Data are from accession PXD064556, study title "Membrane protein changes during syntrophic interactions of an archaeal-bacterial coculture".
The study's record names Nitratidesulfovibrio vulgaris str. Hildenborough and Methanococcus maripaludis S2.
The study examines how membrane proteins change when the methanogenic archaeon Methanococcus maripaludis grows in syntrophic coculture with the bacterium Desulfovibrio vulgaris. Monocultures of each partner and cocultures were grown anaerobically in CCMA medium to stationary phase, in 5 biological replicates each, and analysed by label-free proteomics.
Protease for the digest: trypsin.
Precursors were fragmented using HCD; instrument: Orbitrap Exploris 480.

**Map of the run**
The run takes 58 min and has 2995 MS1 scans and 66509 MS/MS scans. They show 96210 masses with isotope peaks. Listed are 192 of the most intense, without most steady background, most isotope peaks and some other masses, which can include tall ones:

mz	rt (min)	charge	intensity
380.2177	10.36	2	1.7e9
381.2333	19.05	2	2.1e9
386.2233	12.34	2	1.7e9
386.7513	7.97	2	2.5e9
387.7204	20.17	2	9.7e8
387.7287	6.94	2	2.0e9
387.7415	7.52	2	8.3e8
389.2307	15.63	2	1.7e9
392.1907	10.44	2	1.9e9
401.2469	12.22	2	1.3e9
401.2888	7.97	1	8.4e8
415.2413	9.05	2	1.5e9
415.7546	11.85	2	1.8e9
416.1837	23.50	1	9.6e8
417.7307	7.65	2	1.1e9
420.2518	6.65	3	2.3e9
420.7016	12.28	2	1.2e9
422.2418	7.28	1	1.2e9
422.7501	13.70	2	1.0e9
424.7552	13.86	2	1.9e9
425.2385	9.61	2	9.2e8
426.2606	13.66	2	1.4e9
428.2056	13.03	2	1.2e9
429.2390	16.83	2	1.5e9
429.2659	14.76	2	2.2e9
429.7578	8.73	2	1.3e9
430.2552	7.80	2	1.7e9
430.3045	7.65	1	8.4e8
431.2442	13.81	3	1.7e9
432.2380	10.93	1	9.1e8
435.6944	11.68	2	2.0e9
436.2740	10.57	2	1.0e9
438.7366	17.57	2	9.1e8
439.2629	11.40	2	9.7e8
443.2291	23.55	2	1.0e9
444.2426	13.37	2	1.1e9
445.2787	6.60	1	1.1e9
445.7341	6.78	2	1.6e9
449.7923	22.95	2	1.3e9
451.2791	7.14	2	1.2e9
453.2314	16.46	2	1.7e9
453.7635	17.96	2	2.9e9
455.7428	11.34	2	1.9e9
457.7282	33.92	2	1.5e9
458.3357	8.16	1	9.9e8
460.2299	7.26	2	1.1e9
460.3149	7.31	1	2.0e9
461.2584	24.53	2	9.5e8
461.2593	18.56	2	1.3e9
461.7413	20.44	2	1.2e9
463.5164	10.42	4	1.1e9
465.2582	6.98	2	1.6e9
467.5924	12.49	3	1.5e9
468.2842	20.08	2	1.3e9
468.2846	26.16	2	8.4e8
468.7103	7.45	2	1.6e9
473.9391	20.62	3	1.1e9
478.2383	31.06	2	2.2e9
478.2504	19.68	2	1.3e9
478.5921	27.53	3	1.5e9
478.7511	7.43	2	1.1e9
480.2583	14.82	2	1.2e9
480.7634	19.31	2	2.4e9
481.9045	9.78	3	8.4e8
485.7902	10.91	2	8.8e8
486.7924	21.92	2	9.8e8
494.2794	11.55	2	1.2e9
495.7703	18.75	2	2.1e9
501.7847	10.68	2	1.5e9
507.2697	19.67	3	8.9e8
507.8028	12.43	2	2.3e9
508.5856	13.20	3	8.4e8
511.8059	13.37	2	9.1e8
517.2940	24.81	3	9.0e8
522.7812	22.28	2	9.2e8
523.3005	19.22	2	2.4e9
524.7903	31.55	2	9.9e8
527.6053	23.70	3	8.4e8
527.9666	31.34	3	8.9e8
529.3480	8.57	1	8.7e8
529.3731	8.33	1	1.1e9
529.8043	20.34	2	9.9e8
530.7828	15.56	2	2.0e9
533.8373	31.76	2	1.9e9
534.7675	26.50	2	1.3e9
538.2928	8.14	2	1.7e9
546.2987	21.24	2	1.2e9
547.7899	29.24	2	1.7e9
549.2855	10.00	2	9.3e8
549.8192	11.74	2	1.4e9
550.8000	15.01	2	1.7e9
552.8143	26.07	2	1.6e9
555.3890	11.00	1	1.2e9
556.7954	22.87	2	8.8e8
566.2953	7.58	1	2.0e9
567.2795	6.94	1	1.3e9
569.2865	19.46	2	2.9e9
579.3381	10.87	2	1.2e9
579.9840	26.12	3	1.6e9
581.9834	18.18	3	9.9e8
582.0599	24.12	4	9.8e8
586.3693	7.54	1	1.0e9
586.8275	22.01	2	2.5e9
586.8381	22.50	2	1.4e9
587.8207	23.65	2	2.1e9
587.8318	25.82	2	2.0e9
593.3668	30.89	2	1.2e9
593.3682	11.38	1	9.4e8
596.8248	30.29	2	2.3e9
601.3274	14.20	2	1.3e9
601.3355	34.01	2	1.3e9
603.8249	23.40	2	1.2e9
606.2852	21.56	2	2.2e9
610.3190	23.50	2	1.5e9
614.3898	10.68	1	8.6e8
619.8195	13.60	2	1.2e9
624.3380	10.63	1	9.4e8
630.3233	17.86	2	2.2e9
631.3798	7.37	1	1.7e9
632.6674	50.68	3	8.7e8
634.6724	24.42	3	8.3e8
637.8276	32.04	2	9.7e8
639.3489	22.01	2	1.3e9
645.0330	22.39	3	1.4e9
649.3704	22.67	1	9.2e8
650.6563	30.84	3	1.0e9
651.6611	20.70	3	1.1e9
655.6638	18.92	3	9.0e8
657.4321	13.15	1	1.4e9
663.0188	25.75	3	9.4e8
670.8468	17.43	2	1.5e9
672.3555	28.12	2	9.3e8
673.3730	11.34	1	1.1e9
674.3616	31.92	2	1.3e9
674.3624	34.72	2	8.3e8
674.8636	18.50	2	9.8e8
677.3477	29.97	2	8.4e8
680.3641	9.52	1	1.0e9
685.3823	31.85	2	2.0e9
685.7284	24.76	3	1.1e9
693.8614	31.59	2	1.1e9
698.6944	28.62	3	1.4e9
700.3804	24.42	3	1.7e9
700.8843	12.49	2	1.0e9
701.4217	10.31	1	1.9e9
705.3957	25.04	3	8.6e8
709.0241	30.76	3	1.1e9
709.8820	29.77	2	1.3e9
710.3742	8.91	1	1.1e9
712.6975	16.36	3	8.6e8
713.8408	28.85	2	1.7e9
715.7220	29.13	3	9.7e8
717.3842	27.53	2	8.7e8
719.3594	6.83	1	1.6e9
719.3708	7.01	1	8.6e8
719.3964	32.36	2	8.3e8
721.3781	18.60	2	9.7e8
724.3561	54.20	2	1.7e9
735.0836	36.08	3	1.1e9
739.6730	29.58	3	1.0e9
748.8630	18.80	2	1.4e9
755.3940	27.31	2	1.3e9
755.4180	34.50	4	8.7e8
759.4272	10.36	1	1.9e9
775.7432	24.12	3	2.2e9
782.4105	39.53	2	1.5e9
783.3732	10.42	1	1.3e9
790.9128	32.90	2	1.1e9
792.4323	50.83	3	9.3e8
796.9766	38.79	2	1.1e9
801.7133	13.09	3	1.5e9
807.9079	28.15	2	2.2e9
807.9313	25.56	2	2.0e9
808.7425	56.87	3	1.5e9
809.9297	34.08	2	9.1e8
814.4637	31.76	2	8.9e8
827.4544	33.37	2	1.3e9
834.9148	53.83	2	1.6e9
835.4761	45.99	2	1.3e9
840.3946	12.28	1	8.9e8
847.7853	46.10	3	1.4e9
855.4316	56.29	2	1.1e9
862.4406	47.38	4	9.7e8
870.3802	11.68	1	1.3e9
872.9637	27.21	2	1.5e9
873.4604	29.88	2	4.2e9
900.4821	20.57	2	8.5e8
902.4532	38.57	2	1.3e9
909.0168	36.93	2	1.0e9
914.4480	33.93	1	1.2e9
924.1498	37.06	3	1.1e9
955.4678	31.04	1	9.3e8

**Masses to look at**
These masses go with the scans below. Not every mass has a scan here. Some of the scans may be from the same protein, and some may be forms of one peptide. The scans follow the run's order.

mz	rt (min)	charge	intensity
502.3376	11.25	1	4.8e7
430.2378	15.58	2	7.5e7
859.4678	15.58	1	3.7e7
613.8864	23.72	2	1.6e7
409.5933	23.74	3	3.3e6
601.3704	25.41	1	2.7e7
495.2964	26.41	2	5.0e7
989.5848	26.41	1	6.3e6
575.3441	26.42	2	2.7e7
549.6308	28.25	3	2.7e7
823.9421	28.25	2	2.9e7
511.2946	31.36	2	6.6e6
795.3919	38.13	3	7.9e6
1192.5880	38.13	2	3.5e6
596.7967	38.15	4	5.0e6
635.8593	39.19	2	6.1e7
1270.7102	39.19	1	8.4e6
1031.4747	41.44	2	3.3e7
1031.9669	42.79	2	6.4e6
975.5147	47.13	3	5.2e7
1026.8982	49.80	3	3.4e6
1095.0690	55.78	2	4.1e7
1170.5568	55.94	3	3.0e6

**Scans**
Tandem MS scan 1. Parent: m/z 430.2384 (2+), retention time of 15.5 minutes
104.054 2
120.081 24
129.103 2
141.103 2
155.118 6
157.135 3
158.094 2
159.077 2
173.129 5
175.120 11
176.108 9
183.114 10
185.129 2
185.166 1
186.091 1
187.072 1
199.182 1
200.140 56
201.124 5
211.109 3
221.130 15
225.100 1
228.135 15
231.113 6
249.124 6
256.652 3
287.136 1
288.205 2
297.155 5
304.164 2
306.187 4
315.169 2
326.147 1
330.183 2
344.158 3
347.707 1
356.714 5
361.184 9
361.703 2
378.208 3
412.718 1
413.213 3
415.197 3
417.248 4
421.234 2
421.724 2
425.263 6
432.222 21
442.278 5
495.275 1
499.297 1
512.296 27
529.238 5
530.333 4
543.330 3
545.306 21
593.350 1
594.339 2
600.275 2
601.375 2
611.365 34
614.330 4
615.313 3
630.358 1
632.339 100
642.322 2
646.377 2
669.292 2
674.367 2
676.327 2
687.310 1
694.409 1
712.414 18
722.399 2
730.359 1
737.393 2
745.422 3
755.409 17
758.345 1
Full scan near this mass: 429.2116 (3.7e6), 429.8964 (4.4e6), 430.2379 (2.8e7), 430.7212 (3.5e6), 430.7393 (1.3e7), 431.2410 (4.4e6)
Sequence: NLSLAGER [99%]
From: Aminotransferase (DVU_0841, Q72DT8, Nitratidesulfovibrio vulgaris)
Peak assignments: 157.135: int LA-CO | 158.094: y1-NH3+ | 159.077: int GE-CO | 173.129: int LS-CO | 175.120: y1+ | 183.114: int LS-H2O | 185.129: int LA | 187.072: int GE | 200.140: a2+ | 201.124: int LS | 211.109: b2-NH3+ | 228.135: b2+ | 287.136: y2-NH3+ | 297.155: b3-H2O+ | 304.164: y2+ | 315.169: b3+ | 344.158: y3-NH3+ | 361.184: y3+ | 415.197: y4-NH3+ | 421.234: parent-H2O++ | 421.724: parent-NH3++ | 432.222: y4+ | 545.306: y5+ | 614.330: y6-H2O+ | 615.313: y6-NH3+ | 632.339: y6+ | 745.422: y7+
Apparently also in the isolation window: RAGEDASALIER, charge 3, m/z 429.90; its peaks: 417.248: y3+ | 529.238: b5+ | 530.333: y4+ | 600.275: b6+ | 687.310: b7+ | 758.345: b8+

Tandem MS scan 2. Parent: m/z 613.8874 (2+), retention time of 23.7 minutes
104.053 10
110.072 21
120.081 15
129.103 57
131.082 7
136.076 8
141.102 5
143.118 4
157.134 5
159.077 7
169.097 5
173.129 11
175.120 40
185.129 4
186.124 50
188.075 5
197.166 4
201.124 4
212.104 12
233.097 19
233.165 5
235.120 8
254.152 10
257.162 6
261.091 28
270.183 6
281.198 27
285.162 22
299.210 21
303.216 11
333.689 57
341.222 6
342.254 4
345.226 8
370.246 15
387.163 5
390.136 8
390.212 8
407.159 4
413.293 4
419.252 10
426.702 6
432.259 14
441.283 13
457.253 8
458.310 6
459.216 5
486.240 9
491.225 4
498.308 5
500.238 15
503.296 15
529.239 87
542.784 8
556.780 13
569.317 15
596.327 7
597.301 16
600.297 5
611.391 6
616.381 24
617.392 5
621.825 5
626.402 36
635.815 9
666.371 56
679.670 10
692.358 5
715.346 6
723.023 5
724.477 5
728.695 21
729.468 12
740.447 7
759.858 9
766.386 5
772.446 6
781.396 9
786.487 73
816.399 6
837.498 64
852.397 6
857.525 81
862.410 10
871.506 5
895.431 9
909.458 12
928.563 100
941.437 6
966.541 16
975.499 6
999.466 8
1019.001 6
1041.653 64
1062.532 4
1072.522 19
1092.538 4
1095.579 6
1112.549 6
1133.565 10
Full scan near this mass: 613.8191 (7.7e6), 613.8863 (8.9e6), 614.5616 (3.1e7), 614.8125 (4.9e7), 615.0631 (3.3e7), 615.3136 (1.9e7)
Sequence: GKLAAGLLLTNR [99%]
From: Aminotransferase (DVU_0841, Q72DT8, Nitratidesulfovibrio vulgaris)
Peak assignments: 169.097: b2-NH3+ | 175.120: y1+ | 186.124: b2+ | 281.198: b3-H2O+ | 299.210: b3+ | 342.254: a4+ | 370.246: b4+ | 390.212: y3+ | 441.283: b5+ | 498.308: b6+ | 503.296: y4+ | 611.391: b7+ | 616.381: y5+ | 724.477: b8+ | 729.468: y6+ | 786.487: y7+ | 857.525: y8+ | 928.563: y9+ | 1041.653: y10+

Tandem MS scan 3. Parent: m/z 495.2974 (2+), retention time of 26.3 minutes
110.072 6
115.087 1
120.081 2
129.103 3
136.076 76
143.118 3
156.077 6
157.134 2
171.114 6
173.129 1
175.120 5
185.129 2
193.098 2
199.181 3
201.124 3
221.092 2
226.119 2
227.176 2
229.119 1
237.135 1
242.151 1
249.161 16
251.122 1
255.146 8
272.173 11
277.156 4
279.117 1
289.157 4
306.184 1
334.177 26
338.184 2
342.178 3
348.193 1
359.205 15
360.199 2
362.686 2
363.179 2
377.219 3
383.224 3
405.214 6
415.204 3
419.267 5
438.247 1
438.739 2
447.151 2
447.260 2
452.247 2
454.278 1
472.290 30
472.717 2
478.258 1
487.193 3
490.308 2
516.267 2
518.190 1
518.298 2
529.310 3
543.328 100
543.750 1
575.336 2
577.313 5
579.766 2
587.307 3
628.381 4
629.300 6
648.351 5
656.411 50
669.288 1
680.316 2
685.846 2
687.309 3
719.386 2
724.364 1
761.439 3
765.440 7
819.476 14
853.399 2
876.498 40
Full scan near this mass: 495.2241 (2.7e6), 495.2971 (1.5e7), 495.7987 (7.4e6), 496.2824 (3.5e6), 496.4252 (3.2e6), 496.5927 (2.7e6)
Sequence: LGYIALSPR [99%]
From: Aminotransferase (DVU_0841, Q72DT8, Nitratidesulfovibrio vulgaris)
Peak assignments: 136.076: imm(Y) | 143.118: a2+ | 157.134: int IA-CO | 171.114: b2+ | 173.129: int LS-CO | 175.120: y1+ | 185.129: int IA | 193.098: int GY-CO | 201.124: int LS | 221.092: int GY | 249.161: int YI-CO | 255.146: y2-NH3+ | 272.173: y2+ | 277.156: int YI | 306.184: a3+ | 334.177: b3+ | 342.178: y3-NH3+ | 348.193: int YIA | 359.205: y3+ | 405.214: int GYIA | 419.267: a4+ | 447.260: b4+ | 454.278: y4-H2O+ | 472.290: y4+ | 490.308: a5+ | 518.298: b5+ | 543.328: y5+ | 656.411: y6+ | 819.476: y7+ | 876.498: y8+

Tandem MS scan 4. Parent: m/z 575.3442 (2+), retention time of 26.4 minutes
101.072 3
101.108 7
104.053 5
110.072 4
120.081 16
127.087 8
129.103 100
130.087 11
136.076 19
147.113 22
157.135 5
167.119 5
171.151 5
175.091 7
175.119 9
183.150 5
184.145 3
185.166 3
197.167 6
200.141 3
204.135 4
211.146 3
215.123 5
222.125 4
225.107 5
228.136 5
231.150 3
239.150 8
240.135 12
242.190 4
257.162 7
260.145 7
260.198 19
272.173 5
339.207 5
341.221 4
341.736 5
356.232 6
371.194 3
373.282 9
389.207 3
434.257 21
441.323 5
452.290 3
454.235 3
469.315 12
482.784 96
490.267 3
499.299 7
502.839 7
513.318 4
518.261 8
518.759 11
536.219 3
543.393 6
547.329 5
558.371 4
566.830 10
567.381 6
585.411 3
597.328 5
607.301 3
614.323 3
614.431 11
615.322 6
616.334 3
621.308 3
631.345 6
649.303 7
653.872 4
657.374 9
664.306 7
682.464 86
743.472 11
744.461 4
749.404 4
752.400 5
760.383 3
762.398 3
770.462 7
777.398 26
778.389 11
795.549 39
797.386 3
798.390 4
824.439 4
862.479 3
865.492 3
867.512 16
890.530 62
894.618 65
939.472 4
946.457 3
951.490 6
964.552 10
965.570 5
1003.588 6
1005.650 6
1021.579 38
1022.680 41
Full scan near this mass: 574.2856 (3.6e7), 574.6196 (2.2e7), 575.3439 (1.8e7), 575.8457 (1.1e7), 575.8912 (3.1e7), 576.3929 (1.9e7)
Sequence: KMFEAGIILK [99%]
From: Aminotransferase (DVU_0841, Q72DT8, Nitratidesulfovibrio vulgaris)
Peak assignments: 101.108: a1+ | 104.053: imm(M) | 120.081: imm(F) | 129.103: y1-H2O+ | 130.087: y1-NH3+ | 147.113: y1+ | 260.145: b2+ | 260.198: y2+ | 371.194: int EAGI | 373.282: y3+ | 389.207: b7++ | 543.393: y5+ | 566.830: parent-NH3++ | 607.301: b5+ | 614.431: y6+ | 664.306: b6+ | 743.472: y7+ | 749.404: a7+ | 760.383: b7-NH3+ | 777.398: b7+ | 890.530: y8+ | 1021.579: y9+
Apparently also in the isolation window: KQVLPAIIIR, charge 2, m/z 575.89; its peaks: 175.119: y1+ | 257.162: b2+ | 356.232: b3+ | 469.315: b4+ | 585.411: y5+ | 682.464: y6+ | 795.549: y7+ | 894.618: y8+ | 1022.680: y9+

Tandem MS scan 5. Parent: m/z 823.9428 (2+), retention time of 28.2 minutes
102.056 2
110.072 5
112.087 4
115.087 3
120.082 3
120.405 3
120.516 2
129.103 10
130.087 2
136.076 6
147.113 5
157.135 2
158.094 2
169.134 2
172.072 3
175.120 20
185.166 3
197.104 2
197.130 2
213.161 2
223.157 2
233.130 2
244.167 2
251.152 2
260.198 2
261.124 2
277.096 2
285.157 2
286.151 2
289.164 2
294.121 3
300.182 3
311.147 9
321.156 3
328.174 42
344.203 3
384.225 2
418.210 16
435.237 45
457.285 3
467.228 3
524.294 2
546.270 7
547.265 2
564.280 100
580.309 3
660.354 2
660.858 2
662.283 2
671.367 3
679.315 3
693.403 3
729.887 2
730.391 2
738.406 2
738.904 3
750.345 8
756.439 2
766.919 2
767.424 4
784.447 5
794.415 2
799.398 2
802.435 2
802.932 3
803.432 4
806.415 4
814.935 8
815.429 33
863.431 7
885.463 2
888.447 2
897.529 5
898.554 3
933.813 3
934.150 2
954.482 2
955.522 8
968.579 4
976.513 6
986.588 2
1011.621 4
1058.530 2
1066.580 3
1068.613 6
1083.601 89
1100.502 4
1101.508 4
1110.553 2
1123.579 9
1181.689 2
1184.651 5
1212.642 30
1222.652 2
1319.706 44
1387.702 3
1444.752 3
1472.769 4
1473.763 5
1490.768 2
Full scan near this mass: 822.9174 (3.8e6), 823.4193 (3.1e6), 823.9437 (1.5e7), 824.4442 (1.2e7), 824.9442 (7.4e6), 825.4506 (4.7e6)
Sequence: NGRPVFLIADEPYR [99%]
From: Aminotransferase (DVU_0841, Q72DT8, Nitratidesulfovibrio vulgaris)
Peak assignments: 102.056: imm(E) | 112.087: imm(R-NH3) | 120.082: imm(F) | 136.076: imm(Y) | 158.094: y1-NH3+ | 169.134: int PV-CO | 172.072: b2+ | 175.120: y1+ | 197.130: int PV | 233.130: int PY-CO | 261.124: int PY | 300.182: a3+ | 311.147: b3-NH3+ | 321.156: y2-NH3+ | 328.174: b3+ | 418.210: y3-NH3+ | 435.237: y3+ | 457.285: int PVFL | 524.294: b5+ | 546.270: y4-H2O+ | 564.280: y4+ | 660.354: y11++ | 660.858: y11++ isotope | 662.283: y5-NH3+ | 671.367: b6+ | 729.887: y12-NH3++ | 730.391: y12-NH3++ isotope | 738.406: y12++ | 738.904: y12++ isotope | 750.345: y6+ | 766.919: y13++ | 767.424: b7-NH3+ | 784.447: b7+ | 814.935: parent-H2O++ | 815.429: parent-NH3++ | 863.431: y7+ | 897.529: b8+ | 968.579: b9+ | 976.513: y8+ | 1066.580: b10-NH3+ | 1083.601: b10+ | 1123.579: y9+ | 1184.651: a11+ | 1212.642: b11+ | 1222.652: y10+ | 1319.706: y11+ | 1472.769: b13+ | 1473.763: b13+ isotope

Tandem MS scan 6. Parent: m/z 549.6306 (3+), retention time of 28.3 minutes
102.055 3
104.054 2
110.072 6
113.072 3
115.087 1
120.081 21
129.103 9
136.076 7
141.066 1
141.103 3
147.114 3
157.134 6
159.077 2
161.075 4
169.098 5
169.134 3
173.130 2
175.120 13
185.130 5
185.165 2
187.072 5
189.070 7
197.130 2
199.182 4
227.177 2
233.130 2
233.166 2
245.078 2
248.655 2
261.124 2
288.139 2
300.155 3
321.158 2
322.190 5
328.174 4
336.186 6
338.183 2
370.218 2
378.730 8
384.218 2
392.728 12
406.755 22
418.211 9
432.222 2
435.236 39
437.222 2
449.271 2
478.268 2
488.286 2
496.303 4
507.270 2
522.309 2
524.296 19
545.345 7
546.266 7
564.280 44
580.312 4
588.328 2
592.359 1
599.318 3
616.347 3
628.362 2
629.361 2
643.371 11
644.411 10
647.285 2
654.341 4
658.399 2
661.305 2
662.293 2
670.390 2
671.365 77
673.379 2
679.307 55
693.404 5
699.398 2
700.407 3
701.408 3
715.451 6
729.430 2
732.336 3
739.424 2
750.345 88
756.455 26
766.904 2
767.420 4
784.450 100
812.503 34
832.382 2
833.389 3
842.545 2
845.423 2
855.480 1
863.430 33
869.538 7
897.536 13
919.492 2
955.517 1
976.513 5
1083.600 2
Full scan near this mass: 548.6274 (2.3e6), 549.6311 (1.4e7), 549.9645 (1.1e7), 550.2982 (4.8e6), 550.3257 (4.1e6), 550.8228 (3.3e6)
The same neutral mass as scan 5, at another charge and at about the same time. Recurring here: that scan's b8+, b10+, y1+, y3+, y4+, y6+, y7+ and y8+.
Sequence: NGRPVFLIADEPYR [99%]
From: Aminotransferase (DVU_0841, Q72DT8, Nitratidesulfovibrio vulgaris)
Peak assignments: 102.055: imm(E) | 120.081: imm(F) | 136.076: imm(Y) | 157.134: int IA-CO | 159.077: int AD-CO | 169.134: int PV-CO | 175.120: y1+ | 185.130: int IA | 187.072: int AD | 197.130: int PV | 199.182: int LI-CO | 227.177: int LI | 233.130: int PY-CO | 245.078: int DE | 261.124: int PY | 300.155: int IAD | 321.158: y2-NH3+ | 328.174: b3+ | 336.186: b6++ | 338.183: y2+ | 384.218: b7-NH3++ | 392.728: b7++ | 418.211: y3-NH3+ | 432.222: y7++ | 435.236: y3+ | 449.271: b8++ | 496.303: a5+ | 507.270: b5-NH3+ | 524.296: b5+ | 546.266: y4-H2O+ | 564.280: y4+ | 643.371: a6+ | 654.341: b6-NH3+ | 671.365: b6+ | 679.307: y5+ | 732.336: y6-H2O+ | 750.345: y6+ | 756.455: a7+ | 767.420: b7-NH3+ | 784.450: b7+ | 845.423: y7-H2O+ | 863.430: y7+ | 869.538: a8+ | 897.536: b8+ | 976.513: y8+ | 1083.600: b10+

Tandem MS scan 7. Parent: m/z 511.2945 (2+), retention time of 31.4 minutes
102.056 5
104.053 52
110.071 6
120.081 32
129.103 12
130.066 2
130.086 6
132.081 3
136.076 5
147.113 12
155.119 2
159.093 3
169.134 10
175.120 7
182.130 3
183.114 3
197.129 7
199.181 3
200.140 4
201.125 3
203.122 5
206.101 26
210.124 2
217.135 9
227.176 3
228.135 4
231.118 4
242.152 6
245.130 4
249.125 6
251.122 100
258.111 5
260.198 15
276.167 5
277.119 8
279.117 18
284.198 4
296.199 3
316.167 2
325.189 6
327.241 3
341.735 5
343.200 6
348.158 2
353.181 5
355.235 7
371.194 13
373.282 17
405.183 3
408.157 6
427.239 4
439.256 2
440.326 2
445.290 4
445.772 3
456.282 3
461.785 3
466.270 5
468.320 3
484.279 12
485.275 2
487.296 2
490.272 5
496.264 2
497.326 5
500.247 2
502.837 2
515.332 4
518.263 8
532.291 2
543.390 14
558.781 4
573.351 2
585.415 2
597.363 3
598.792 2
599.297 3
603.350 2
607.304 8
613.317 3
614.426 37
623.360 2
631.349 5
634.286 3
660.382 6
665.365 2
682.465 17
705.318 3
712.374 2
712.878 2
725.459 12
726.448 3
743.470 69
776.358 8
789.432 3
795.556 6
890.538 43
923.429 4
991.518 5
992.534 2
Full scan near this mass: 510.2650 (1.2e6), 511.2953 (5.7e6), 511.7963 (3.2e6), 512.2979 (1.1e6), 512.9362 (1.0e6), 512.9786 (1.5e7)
Against scan 4, the neutral mass is about 128.10 Da lighter. Recurring here: scan 4's y1+, y2+, y3+, y5+, y6+, y7+ and y8+.
Sequence: MFEAGIILK [99%]
From: Aminotransferase (DVU_0841, Q72DT8, Nitratidesulfovibrio vulgaris)
Peak assignments: 102.056: imm(E) | 104.053: imm(M) | 120.081: imm(F) | 129.103: y1-H2O+ | 130.086: y1-NH3+ | 147.113: y1+ | 199.181: int II-CO | 227.176: int II | 242.152: int AGI | 249.125: int FE-CO | 251.122: a2+ | 258.111: int EAG | 260.198: y2+ | 277.119: int FE | 279.117: b2+ | 284.198: int GII | 348.158: int FEA | 355.235: int AGII | 371.194: int EAGI | 373.282: y3+ | 408.157: b3+ | 445.772: y8++ | 543.390: y5+ | 614.426: y6+ | 725.459: y7-H2O+ | 726.448: y7-NH3+ | 743.470: y7+ | 890.538: y8+

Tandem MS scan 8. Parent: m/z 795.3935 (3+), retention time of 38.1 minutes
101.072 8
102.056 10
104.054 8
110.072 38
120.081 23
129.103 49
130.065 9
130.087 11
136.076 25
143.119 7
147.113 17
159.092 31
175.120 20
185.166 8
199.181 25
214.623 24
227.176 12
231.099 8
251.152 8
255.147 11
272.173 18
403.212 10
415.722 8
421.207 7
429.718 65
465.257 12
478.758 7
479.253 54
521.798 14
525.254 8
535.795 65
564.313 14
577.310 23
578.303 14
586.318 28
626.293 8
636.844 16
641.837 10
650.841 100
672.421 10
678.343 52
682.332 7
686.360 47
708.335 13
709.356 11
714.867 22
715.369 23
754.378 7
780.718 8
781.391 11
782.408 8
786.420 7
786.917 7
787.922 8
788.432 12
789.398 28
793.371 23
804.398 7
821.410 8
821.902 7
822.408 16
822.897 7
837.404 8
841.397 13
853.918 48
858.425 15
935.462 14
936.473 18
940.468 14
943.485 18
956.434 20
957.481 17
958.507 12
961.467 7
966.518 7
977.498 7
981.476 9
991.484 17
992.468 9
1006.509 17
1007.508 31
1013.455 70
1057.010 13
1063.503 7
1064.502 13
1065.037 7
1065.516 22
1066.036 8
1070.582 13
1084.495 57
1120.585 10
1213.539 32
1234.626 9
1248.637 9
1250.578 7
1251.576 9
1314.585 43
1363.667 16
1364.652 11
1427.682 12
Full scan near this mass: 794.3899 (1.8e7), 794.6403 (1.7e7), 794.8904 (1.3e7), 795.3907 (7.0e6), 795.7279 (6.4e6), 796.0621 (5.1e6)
Sequence: RRDVMAEVLTEAGYDFQMPR [99%]
From: Aminotransferase (DVU_0841, Q72DT8, Nitratidesulfovibrio vulgaris)
Peak assignments: 101.072: imm(Q) | 102.056: imm(E) | 104.054: imm(M) | 120.081: imm(F) | 136.076: imm(Y) | 175.120: y1+ | 214.623: b3++ | 231.099: int TE | 255.147: y2-NH3+ | 272.173: y2+ | 403.212: y3+ | 421.207: b7-NH3++ | 429.718: b7++ | 479.253: b8++ | 535.795: b9++ | 577.310: b10-H2O++ | 586.318: b10++ | 641.837: b11-H2O++ | 650.841: b11++ | 678.343: y5+ | 686.360: b12++ | 714.867: b13++ | 715.369: b13++ isotope | 793.371: y6+ | 841.397: b7-NH3+ | 853.918: b15++ | 858.425: b7+ | 940.468: b8-NH3+ | 956.434: y7+ | 991.484: b17++ | 1013.455: y8+ | 1057.010: b18++ | 1070.582: b9+ | 1084.495: y9+ | 1213.539: y10+ | 1314.585: y11+ | 1427.682: y12+

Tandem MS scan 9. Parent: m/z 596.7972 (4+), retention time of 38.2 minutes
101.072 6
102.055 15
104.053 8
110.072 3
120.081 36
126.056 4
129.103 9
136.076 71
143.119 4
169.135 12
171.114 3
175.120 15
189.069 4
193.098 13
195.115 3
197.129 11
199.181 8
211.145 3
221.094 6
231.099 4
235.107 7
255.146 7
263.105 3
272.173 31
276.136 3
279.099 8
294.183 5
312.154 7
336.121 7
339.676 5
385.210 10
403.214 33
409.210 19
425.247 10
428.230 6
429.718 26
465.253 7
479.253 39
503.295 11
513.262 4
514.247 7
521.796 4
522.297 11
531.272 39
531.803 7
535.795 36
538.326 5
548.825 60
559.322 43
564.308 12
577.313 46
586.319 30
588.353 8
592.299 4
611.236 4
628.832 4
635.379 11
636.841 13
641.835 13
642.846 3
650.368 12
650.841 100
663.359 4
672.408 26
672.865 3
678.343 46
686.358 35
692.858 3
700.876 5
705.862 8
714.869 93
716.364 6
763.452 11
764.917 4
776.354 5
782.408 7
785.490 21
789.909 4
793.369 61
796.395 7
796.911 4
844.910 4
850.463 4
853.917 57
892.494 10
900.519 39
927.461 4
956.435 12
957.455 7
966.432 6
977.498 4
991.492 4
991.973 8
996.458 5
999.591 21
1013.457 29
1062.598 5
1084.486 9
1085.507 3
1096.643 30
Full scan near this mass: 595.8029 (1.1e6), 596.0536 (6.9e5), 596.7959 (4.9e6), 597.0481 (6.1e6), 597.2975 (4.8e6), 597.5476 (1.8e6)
The same neutral mass as scan 8, at another charge and at about the same time. Shared peaks include that scan's y1+, y2+, y3+, y5+, y6+, y7+, y8+ and y9+.
Sequence: RRDVMAEVLTEAGYDFQMPR [99%]
From: Aminotransferase (DVU_0841, Q72DT8, Nitratidesulfovibrio vulgaris)
Peak assignments: 101.072: imm(Q) | 102.055: imm(E) | 104.053: imm(M) | 120.081: imm(F) | 136.076: imm(Y) | 175.120: y1+ | 193.098: int GY-CO | 221.094: int GY | 231.099: int TE | 235.107: int DF-CO | 255.146: y2-NH3+ | 263.105: int DF | 272.173: y2+ | 276.136: int FQ | 279.099: int YD | 336.121: int GYD | 339.676: y5++ | 403.214: y3+ | 429.718: b7++ | 479.253: b8++ | 513.262: y4-H2O+ | 514.247: y4-NH3+ | 531.272: y4+ | 535.795: b9++ | 577.313: b10-H2O++ | 586.319: b10++ | 592.299: parent-H2O++++ | 641.835: b11-H2O++ | 650.841: b11++ | 678.343: y5+ | 686.358: b12++ | 705.862: b13-H2O++ | 714.869: b13++ | 793.369: y6+ | 796.395: b14++ | 844.910: b15-H2O++ | 853.917: b15++ | 956.435: y7+ | 1013.457: y8+ | 1084.486: y9+

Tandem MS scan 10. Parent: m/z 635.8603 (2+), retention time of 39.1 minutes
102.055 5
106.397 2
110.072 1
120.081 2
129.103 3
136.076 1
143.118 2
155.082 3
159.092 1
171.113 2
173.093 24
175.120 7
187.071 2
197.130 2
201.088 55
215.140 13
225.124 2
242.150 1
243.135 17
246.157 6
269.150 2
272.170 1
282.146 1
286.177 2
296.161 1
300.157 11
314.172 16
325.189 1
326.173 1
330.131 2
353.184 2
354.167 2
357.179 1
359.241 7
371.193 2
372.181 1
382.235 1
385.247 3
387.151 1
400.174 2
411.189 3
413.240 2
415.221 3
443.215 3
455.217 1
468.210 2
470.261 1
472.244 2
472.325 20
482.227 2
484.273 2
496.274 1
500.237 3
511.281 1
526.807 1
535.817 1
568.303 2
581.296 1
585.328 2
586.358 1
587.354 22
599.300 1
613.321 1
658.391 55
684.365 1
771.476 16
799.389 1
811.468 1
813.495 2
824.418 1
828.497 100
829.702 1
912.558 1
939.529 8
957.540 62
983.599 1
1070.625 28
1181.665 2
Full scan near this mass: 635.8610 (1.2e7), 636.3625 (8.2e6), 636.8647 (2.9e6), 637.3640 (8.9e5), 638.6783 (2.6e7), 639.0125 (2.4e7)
Sequence: AELEGLADILAR [99%]
From: Aminotransferase (DVU_0841, Q72DT8, Nitratidesulfovibrio vulgaris)
Peak assignments: 102.055: imm(E) | 143.118: int GL-CO | 171.113: int GL | 173.093: a2+ | 175.120: y1+ | 187.071: int EG | 201.088: b2+ | 215.140: int EL-CO | 225.124: int EL-H2O | 242.150: int GLA | 243.135: int EL | 246.157: y2+ | 282.146: int LEG-H2O | 286.177: a3+ | 296.161: b3-H2O+ | 300.157: int LEG | 314.172: b3+ | 354.167: int ELE-H2O | 357.179: int GLAD | 359.241: y3+ | 371.193: int EGLA | 372.181: int ELE | 413.240: int LEGL | 415.221: a4+ | 443.215: b4+ | 472.244: a5+ | 472.325: y4+ | 482.227: b5-H2O+ | 500.237: b5+ | 526.807: y10-H2O++ | 535.817: y10++ | 585.328: a6+ | 587.354: y5+ | 613.321: b6+ | 658.391: y6+ | 684.365: b7+ | 771.476: y7+ | 799.389: b8+ | 811.468: y8-NH3+ | 828.497: y8+ | 939.529: y9-H2O+ | 957.540: y9+ | 1070.625: y10+ | 1181.665: y11-H2O+

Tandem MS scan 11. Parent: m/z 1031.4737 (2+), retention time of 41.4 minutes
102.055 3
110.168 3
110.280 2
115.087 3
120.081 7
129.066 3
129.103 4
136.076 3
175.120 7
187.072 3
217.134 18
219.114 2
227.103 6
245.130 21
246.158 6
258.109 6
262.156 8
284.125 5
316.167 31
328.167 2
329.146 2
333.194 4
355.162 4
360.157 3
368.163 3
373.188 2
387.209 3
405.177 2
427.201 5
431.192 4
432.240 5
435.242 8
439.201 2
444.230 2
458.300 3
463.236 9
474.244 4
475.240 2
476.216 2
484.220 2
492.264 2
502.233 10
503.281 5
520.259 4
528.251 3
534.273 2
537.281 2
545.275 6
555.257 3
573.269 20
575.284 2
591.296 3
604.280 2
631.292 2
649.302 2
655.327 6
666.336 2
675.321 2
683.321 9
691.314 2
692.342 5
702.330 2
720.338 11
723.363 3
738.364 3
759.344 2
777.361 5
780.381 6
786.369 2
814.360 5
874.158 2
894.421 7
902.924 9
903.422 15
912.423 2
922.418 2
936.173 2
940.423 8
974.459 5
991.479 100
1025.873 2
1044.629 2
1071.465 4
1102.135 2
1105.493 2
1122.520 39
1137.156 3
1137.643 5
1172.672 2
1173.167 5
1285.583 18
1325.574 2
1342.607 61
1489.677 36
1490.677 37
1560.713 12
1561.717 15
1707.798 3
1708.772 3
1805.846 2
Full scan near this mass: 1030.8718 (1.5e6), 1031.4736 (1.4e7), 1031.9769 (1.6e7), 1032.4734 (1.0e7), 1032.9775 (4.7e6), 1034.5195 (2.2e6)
Sequence: AGEPFAFGYMPNGGYAWAR [99%]
From: Aminotransferase (DVU_0841, Q72DT8, Nitratidesulfovibrio vulgaris)
Peak assignments: 102.055: imm(E) | 120.081: imm(F) | 129.066: b2+ | 136.076: imm(Y) | 175.120: y1+ | 187.072: int GE | 217.134: int PF-CO | 219.114: int FA | 227.103: int EP | 245.130: int PF | 246.158: y2+ | 258.109: b3+ | 284.125: int GEP | 316.167: int PFA | 355.162: b4+ | 368.163: int FGY | 431.192: int GEPF | 432.240: y3+ | 439.201: int AFGY | 463.236: int PFAF | 484.220: b5-H2O+ | 502.233: b5+ | 520.259: int PFAFG | 545.275: a6+ | 555.257: b6-H2O+ | 573.269: b6+ | 666.336: y5+ | 683.321: int PFAFGY | 692.342: a7+ | 702.330: b7-H2O+ | 720.338: b7+ | 723.363: y6+ | 759.344: b8-H2O+ | 777.361: b8+ | 780.381: y7+ | 894.421: y8+ | 902.924: y16++ | 903.422: y16++ isotope | 912.423: a9+ | 922.418: b9-H2O+ | 940.423: b9+ | 974.459: y9-NH3+ | 991.479: y9+ | 1071.465: b10+ | 1105.493: y10-NH3+ | 1122.520: y10+ | 1285.583: y11+ | 1325.574: y12-NH3+ | 1342.607: y12+ | 1489.677: y13+ | 1490.677: y13+ isotope | 1560.713: y14+ | 1561.717: y14+ isotope

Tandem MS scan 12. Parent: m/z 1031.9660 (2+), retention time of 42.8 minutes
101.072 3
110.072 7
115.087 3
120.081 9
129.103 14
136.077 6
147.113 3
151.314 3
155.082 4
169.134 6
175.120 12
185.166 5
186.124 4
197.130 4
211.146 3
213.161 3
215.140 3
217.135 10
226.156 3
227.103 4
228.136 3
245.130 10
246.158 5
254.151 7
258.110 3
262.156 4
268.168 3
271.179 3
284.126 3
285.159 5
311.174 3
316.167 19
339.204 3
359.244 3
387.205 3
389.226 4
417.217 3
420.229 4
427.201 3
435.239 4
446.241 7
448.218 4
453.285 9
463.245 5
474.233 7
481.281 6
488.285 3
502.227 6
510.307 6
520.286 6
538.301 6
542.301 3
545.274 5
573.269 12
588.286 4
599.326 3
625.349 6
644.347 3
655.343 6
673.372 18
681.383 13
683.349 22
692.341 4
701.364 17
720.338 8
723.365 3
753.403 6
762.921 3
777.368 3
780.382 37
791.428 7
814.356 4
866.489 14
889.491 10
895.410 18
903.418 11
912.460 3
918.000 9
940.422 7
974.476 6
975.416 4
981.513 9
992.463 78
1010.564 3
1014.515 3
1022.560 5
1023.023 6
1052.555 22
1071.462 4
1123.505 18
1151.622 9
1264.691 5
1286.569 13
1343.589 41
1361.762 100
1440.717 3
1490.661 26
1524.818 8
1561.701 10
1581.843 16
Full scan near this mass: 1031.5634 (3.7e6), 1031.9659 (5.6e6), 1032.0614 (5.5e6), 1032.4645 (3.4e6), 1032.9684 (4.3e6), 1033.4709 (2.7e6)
Compared with scan 11, the neutral mass is about 0.98 Da heavier. Recurring here: that scan's b7+, b8+, b9+, b10+, y1+, y2+, y6+ and y7+. Shifted by that mass: scan 11's y8+ to 895.410, y9+ to 992.463, y10+ to 1123.505, y11+ to 1286.569, y12+ to 1343.589.
Sequence: AGEPFAFGYMPN[Deamidated]GGYAWAR [99%]
From: Aminotransferase (DVU_0841, Q72DT8, Nitratidesulfovibrio vulgaris)
Peak assignments: 101.072: a2+ | 120.081: imm(F) | 136.077: imm(Y) | 175.120: y1+ | 246.158: y2+ | 258.110: b3+ | 284.126: int GEP | 316.167: int PFA | 545.274: a6+ | 573.269: b6+ | 692.341: a7+ | 720.338: b7+ | 723.365: y6+ | 777.368: b8+ | 780.382: y7+ | 895.410: y8+ | 903.418: y16++ | 940.422: b9+ | 992.463: y9+ | 1071.462: b10+ | 1123.505: y10+ | 1286.569: y11+ | 1343.589: y12+ | 1490.661: y13+ | 1561.701: y14+

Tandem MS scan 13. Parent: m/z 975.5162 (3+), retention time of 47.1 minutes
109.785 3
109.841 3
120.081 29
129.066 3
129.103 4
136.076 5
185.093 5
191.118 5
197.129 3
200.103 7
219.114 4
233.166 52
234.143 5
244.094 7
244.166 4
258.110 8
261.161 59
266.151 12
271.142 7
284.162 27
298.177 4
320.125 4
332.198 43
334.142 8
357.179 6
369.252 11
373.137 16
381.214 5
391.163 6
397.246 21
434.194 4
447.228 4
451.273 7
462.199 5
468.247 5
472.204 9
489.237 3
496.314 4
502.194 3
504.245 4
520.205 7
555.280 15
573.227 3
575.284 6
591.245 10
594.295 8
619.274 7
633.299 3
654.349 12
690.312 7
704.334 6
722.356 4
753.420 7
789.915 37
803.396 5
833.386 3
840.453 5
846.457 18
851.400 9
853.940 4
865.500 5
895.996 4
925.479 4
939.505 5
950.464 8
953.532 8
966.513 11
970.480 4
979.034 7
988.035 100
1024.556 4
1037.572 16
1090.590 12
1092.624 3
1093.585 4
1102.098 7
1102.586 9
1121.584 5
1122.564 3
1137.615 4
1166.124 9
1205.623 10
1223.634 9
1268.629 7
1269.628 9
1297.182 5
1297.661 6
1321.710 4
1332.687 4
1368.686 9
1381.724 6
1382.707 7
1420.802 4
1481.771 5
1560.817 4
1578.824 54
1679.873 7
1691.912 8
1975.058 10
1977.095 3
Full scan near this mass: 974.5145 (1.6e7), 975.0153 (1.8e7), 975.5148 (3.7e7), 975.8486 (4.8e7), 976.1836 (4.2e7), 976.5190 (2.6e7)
Sequence: FLAFDGAEVPSVLPLYDHSLVVSSFSK [98%]
From: Aminotransferase (DVU_0841, Q72DT8, Nitratidesulfovibrio vulgaris)
Peak assignments: 120.081: imm(F) | 129.066: int GA | 129.103: y1-H2O+ | 136.076: imm(Y) | 185.093: int PS | 191.118: int AF-CO | 197.129: int VP | 219.114: int AF | 233.166: a2+ | 234.143: y2+ | 244.094: int DGA | 258.110: int GAE | 261.161: b2+ | 266.151: int VPS-H2O | 284.162: int VPS | 320.125: int FDG | 332.198: b3+ | 334.142: int AFD | 357.179: int GAEV | 373.137: int DGAE | 381.214: y3+ | 391.163: int AFDG | 397.246: int PSVL | 447.228: int LAFD | 468.247: y4+ | 489.237: int PLYD | 555.280: y5+ | 594.295: b5+ | 633.299: b6-H2O+ | 654.349: y6+ | 704.334: b7-H2O+ | 722.356: b7+ | 753.420: y7+ | 789.915: y14++ | 833.386: b8-H2O+ | 846.457: y15++ | 851.400: b8+ | 895.996: y16++ | 939.505: y17++ | 950.464: b9+ | 953.532: y9+ | 979.034: y18-H2O++ | 988.035: y18++ | 1037.572: y19++ | 1090.590: y10+ | 1093.585: y20-NH3++ | 1102.098: y20++ | 1137.615: y21++ | 1166.124: y22++ | 1205.623: y11+ | 1223.634: y23++ | 1297.182: y24++ | 1332.687: y25++ | 1368.686: y12+ | 1481.771: y13+ | 1560.817: y14-H2O+ | 1578.824: y14+ | 1691.912: y15+ | 1975.058: y18+

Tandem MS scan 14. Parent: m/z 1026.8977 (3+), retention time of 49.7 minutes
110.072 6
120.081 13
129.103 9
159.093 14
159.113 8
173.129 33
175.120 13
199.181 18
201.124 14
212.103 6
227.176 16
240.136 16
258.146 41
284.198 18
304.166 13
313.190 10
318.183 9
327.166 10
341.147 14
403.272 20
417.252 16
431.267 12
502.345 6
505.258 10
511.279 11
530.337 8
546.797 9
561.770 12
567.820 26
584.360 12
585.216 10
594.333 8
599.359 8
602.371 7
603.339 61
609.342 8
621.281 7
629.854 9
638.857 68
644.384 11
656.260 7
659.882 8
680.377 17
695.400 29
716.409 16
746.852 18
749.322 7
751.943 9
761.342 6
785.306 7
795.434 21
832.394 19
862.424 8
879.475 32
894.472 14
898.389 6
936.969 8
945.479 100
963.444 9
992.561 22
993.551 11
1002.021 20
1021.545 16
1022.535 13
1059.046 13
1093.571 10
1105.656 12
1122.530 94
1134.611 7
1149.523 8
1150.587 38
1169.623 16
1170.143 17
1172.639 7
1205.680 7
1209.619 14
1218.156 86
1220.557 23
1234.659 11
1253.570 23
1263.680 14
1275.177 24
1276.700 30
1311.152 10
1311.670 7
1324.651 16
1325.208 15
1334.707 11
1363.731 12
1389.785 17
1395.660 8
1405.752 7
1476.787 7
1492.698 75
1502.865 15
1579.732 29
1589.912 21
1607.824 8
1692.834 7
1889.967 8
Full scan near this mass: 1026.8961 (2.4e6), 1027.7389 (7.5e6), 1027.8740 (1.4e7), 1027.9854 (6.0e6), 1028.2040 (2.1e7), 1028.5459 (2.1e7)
Sequence: ILGFVNPPVVGQHIMAAALGAQVDASIYAR [99%]
From: Aminotransferase (DVU_0841, Q72DT8, Nitratidesulfovibrio vulgaris)
Peak assignments: 110.072: imm(H) | 120.081: imm(F) | 175.120: y1+ | 199.181: a2+ | 227.176: b2+ | 284.198: b3+ | 304.166: int GFV | 313.190: int AALG | 318.183: int LGF | 403.272: a4+ | 417.252: int LGFV | 431.267: b4+ | 502.345: a5+ | 530.337: b5+ | 609.342: y5+ | 644.384: b6+ | 680.377: y6+ | 894.472: y8+ | 993.551: b20++ | 1022.535: y9+ | 1093.571: y10+ | 1150.587: y11+ | 1169.623: y23++ | 1218.156: y24++ | 1263.680: y12+ | 1275.177: y25++ | 1334.707: y13+ | 1405.752: y14+ | 1476.787: y15+ | 1607.824: y16+
Apparently also in the isolation window: SLGMPNPHEWAPDQEDWNLPENWEEILYNGLKER, charge 4, m/z 1027.48; its peaks: 201.124: b2+ | 258.146: b3+ | 716.409: y6+ | 879.475: y7+ | 963.444: b9+ | 992.561: y8+ | 1149.523: b10+ | 1220.557: b11+ | 1363.731: y11+

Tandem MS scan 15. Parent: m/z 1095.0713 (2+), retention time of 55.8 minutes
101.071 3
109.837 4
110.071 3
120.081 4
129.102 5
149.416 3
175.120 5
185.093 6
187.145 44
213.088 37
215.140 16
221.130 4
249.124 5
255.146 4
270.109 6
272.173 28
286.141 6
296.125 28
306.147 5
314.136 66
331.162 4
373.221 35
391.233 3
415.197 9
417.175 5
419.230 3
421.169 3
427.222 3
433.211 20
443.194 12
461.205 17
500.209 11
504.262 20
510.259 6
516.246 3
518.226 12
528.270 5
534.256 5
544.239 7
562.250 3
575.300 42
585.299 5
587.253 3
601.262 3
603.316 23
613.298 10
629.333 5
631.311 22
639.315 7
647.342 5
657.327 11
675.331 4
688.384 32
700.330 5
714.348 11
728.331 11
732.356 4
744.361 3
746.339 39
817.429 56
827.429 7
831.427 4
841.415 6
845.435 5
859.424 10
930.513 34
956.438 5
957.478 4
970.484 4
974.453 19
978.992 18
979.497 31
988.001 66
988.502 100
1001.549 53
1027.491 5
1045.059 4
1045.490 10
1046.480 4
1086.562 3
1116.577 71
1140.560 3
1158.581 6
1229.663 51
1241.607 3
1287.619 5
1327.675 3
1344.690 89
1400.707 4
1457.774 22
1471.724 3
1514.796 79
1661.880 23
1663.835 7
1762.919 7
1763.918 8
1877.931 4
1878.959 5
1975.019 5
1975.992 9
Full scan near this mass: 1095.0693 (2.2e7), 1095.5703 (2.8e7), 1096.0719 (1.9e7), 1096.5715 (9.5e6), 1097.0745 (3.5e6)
Sequence: TLPDTFGLDLDAIELAMTPR [99%]
From: Aminotransferase (DVU_0841, Q72DT8, Nitratidesulfovibrio vulgaris)
Peak assignments: 120.081: imm(F) | 175.120: y1+ | 185.093: int PD-CO | 187.145: a2+ | 213.088: int PD | 215.140: b2+ | 221.130: int TF-CO | 249.124: int TF | 255.146: y2-NH3+ | 272.173: y2+ | 286.141: int GLD | 296.125: int PDT-H2O | 306.147: int TFG | 314.136: int PDT | 373.221: y3+ | 419.230: int TFGL | 427.222: b4+ | 433.211: int FGLD | 461.205: int PDTF | 504.262: y4+ | 510.259: b5-H2O+ | 518.226: int PDTFG | 528.270: b5+ | 575.300: y5+ | 631.311: int PDTFGL | 647.342: a6+ | 657.327: b6-H2O+ | 675.331: b6+ | 688.384: y6+ | 714.348: b7-H2O+ | 732.356: b7+ | 817.429: y7+ | 827.429: b8-H2O+ | 930.513: y8+ | 978.992: y18-H2O++ | 979.497: y18-NH3++ | 988.001: y18++ | 988.502: y18++ isotope | 1001.549: y9+ | 1086.562: parent-NH3++ | 1116.577: y10+ | 1229.663: y11+ | 1241.607: b12-H2O+ | 1327.675: y12-NH3+ | 1344.690: y12+ | 1457.774: y13+ | 1514.796: y14+ | 1661.880: y15+ | 1762.919: y16+ | 1763.918: y16+ isotope | 1877.931: y17+

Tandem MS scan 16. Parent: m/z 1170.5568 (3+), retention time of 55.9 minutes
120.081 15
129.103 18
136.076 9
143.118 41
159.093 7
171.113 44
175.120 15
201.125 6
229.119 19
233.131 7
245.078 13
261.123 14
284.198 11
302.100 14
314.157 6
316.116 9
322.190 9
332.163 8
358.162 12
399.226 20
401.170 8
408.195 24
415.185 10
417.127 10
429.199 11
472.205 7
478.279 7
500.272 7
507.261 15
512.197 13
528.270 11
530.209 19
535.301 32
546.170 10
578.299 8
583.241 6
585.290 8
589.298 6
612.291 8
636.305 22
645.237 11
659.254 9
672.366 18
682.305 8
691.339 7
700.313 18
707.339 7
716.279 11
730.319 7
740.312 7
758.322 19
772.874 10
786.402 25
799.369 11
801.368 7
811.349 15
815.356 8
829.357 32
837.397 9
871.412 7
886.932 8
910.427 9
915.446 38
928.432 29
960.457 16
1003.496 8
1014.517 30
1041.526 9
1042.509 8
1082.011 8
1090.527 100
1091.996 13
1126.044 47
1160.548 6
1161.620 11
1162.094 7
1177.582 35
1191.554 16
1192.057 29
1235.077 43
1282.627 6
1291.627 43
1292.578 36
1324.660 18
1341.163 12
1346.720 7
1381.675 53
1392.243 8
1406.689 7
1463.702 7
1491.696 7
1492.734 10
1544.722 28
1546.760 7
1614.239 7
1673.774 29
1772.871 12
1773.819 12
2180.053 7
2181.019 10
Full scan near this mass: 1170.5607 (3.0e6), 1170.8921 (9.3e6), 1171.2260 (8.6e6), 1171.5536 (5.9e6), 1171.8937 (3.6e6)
Sequence: AVLDEGDEVLSMAPYFVEYGFYVENHGGVFR [99%]
From: Aminotransferase (DVU_0841, Q72DT8, Nitratidesulfovibrio vulgaris)
Peak assignments: 120.081: imm(F) | 136.076: imm(Y) | 143.118: a2+ | 171.113: b2+ | 175.120: y1+ | 201.125: int LS | 229.119: int LD | 233.131: int PY-CO | 245.078: int DE | 261.123: int PY | 284.198: b3+ | 302.100: int DEG | 314.157: int LSM-H2O | 322.190: y2+ | 332.163: int LSM | 358.162: int LDE | 399.226: b4+ | 401.170: int GDEV | 408.195: int PYF | 415.185: int LDEG | 417.127: int DEGD | 478.279: y4+ | 500.272: a5+ | 507.261: int PYFV | 528.270: b5+ | 535.301: y5+ | 585.290: b6+ | 589.298: y10++ | 636.305: int PYFVE | 672.366: y6+ | 682.305: b7-H2O+ | 691.339: y12++ | 700.313: b7+ | 772.874: y13++ | 786.402: y7+ | 799.369: int PYFVEY | 801.368: a8+ | 811.349: b8-H2O+ | 829.357: b8+ | 837.397: y14++ | 886.932: y15++ | 910.427: b9-H2O+ | 915.446: y8+ | 928.432: b9+ | 960.457: y16++ | 1014.517: y9+ | 1041.526: b10+ | 1082.011: y18-NH3++ | 1090.527: y18++ | 1126.044: y19++ | 1160.548: y10-NH3+ | 1177.582: y10+ | 1191.554: y20++ | 1192.057: y20++ isotope | 1235.077: y21++ | 1282.627: y22-H2O++ | 1291.627: y22++ | 1324.660: y11+ | 1341.163: y23++ | 1381.675: y12+ | 1491.696: y26++ | 1544.722: y13+ | 1673.774: y14+ | 1772.871: y15+ | 2180.053: y18+

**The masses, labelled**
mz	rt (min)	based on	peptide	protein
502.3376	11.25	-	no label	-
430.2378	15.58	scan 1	NLSLAGER	Aminotransferase (Q72DT8)
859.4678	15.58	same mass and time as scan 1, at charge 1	NLSLAGER	Aminotransferase (Q72DT8)
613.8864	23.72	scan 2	GKLAAGLLLTNR	Aminotransferase (Q72DT8)
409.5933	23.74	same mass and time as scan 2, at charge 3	GKLAAGLLLTNR	Aminotransferase (Q72DT8)
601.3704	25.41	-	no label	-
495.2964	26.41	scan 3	LGYIALSPR	Aminotransferase (Q72DT8)
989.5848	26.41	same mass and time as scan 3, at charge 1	LGYIALSPR	Aminotransferase (Q72DT8)
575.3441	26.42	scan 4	KMFEAGIILK	Aminotransferase (Q72DT8)
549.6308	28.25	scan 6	NGRPVFLIADEPYR	Aminotransferase (Q72DT8)
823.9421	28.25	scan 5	NGRPVFLIADEPYR	Aminotransferase (Q72DT8)
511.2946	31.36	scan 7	MFEAGIILK	Aminotransferase (Q72DT8)
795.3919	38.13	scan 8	RRDVMAEVLTEAGYDFQMPR	Aminotransferase (Q72DT8)
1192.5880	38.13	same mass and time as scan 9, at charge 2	RRDVMAEVLTEAGYDFQMPR	Aminotransferase (Q72DT8)
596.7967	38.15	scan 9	RRDVMAEVLTEAGYDFQMPR	Aminotransferase (Q72DT8)
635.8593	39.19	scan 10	AELEGLADILAR	Aminotransferase (Q72DT8)
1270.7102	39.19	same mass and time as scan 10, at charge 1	AELEGLADILAR	Aminotransferase (Q72DT8)
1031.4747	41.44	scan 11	AGEPFAFGYMPNGGYAWAR	Aminotransferase (Q72DT8)
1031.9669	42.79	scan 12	AGEPFAFGYMPN[Deamidated]GGYAWAR	Aminotransferase (Q72DT8)
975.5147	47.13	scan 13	FLAFDGAEVPSVLPLYDHSLVVSSFSK	Aminotransferase (Q72DT8)
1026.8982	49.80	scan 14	ILGFVNPPVVGQHIMAAALGAQVDASIYAR	Aminotransferase (Q72DT8)
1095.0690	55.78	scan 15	TLPDTFGLDLDAIELAMTPR	Aminotransferase (Q72DT8)
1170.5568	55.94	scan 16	AVLDEGDEVLSMAPYFVEYGFYVENHGGVFR	Aminotransferase (Q72DT8)

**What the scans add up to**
- Scans 1, 2, 3, 4, 5, 6, 7, 8, 9, 10, 11, 12, 13, 14, 15 and 16: 13 peptides of Aminotransferase (DVU_0841, Q72DT8, Nitratidesulfovibrio vulgaris). These scans cover residues 20-29, 64-82, 118-148, 152-171, 191-202, 207-264 and 269-330 of its 393 residues.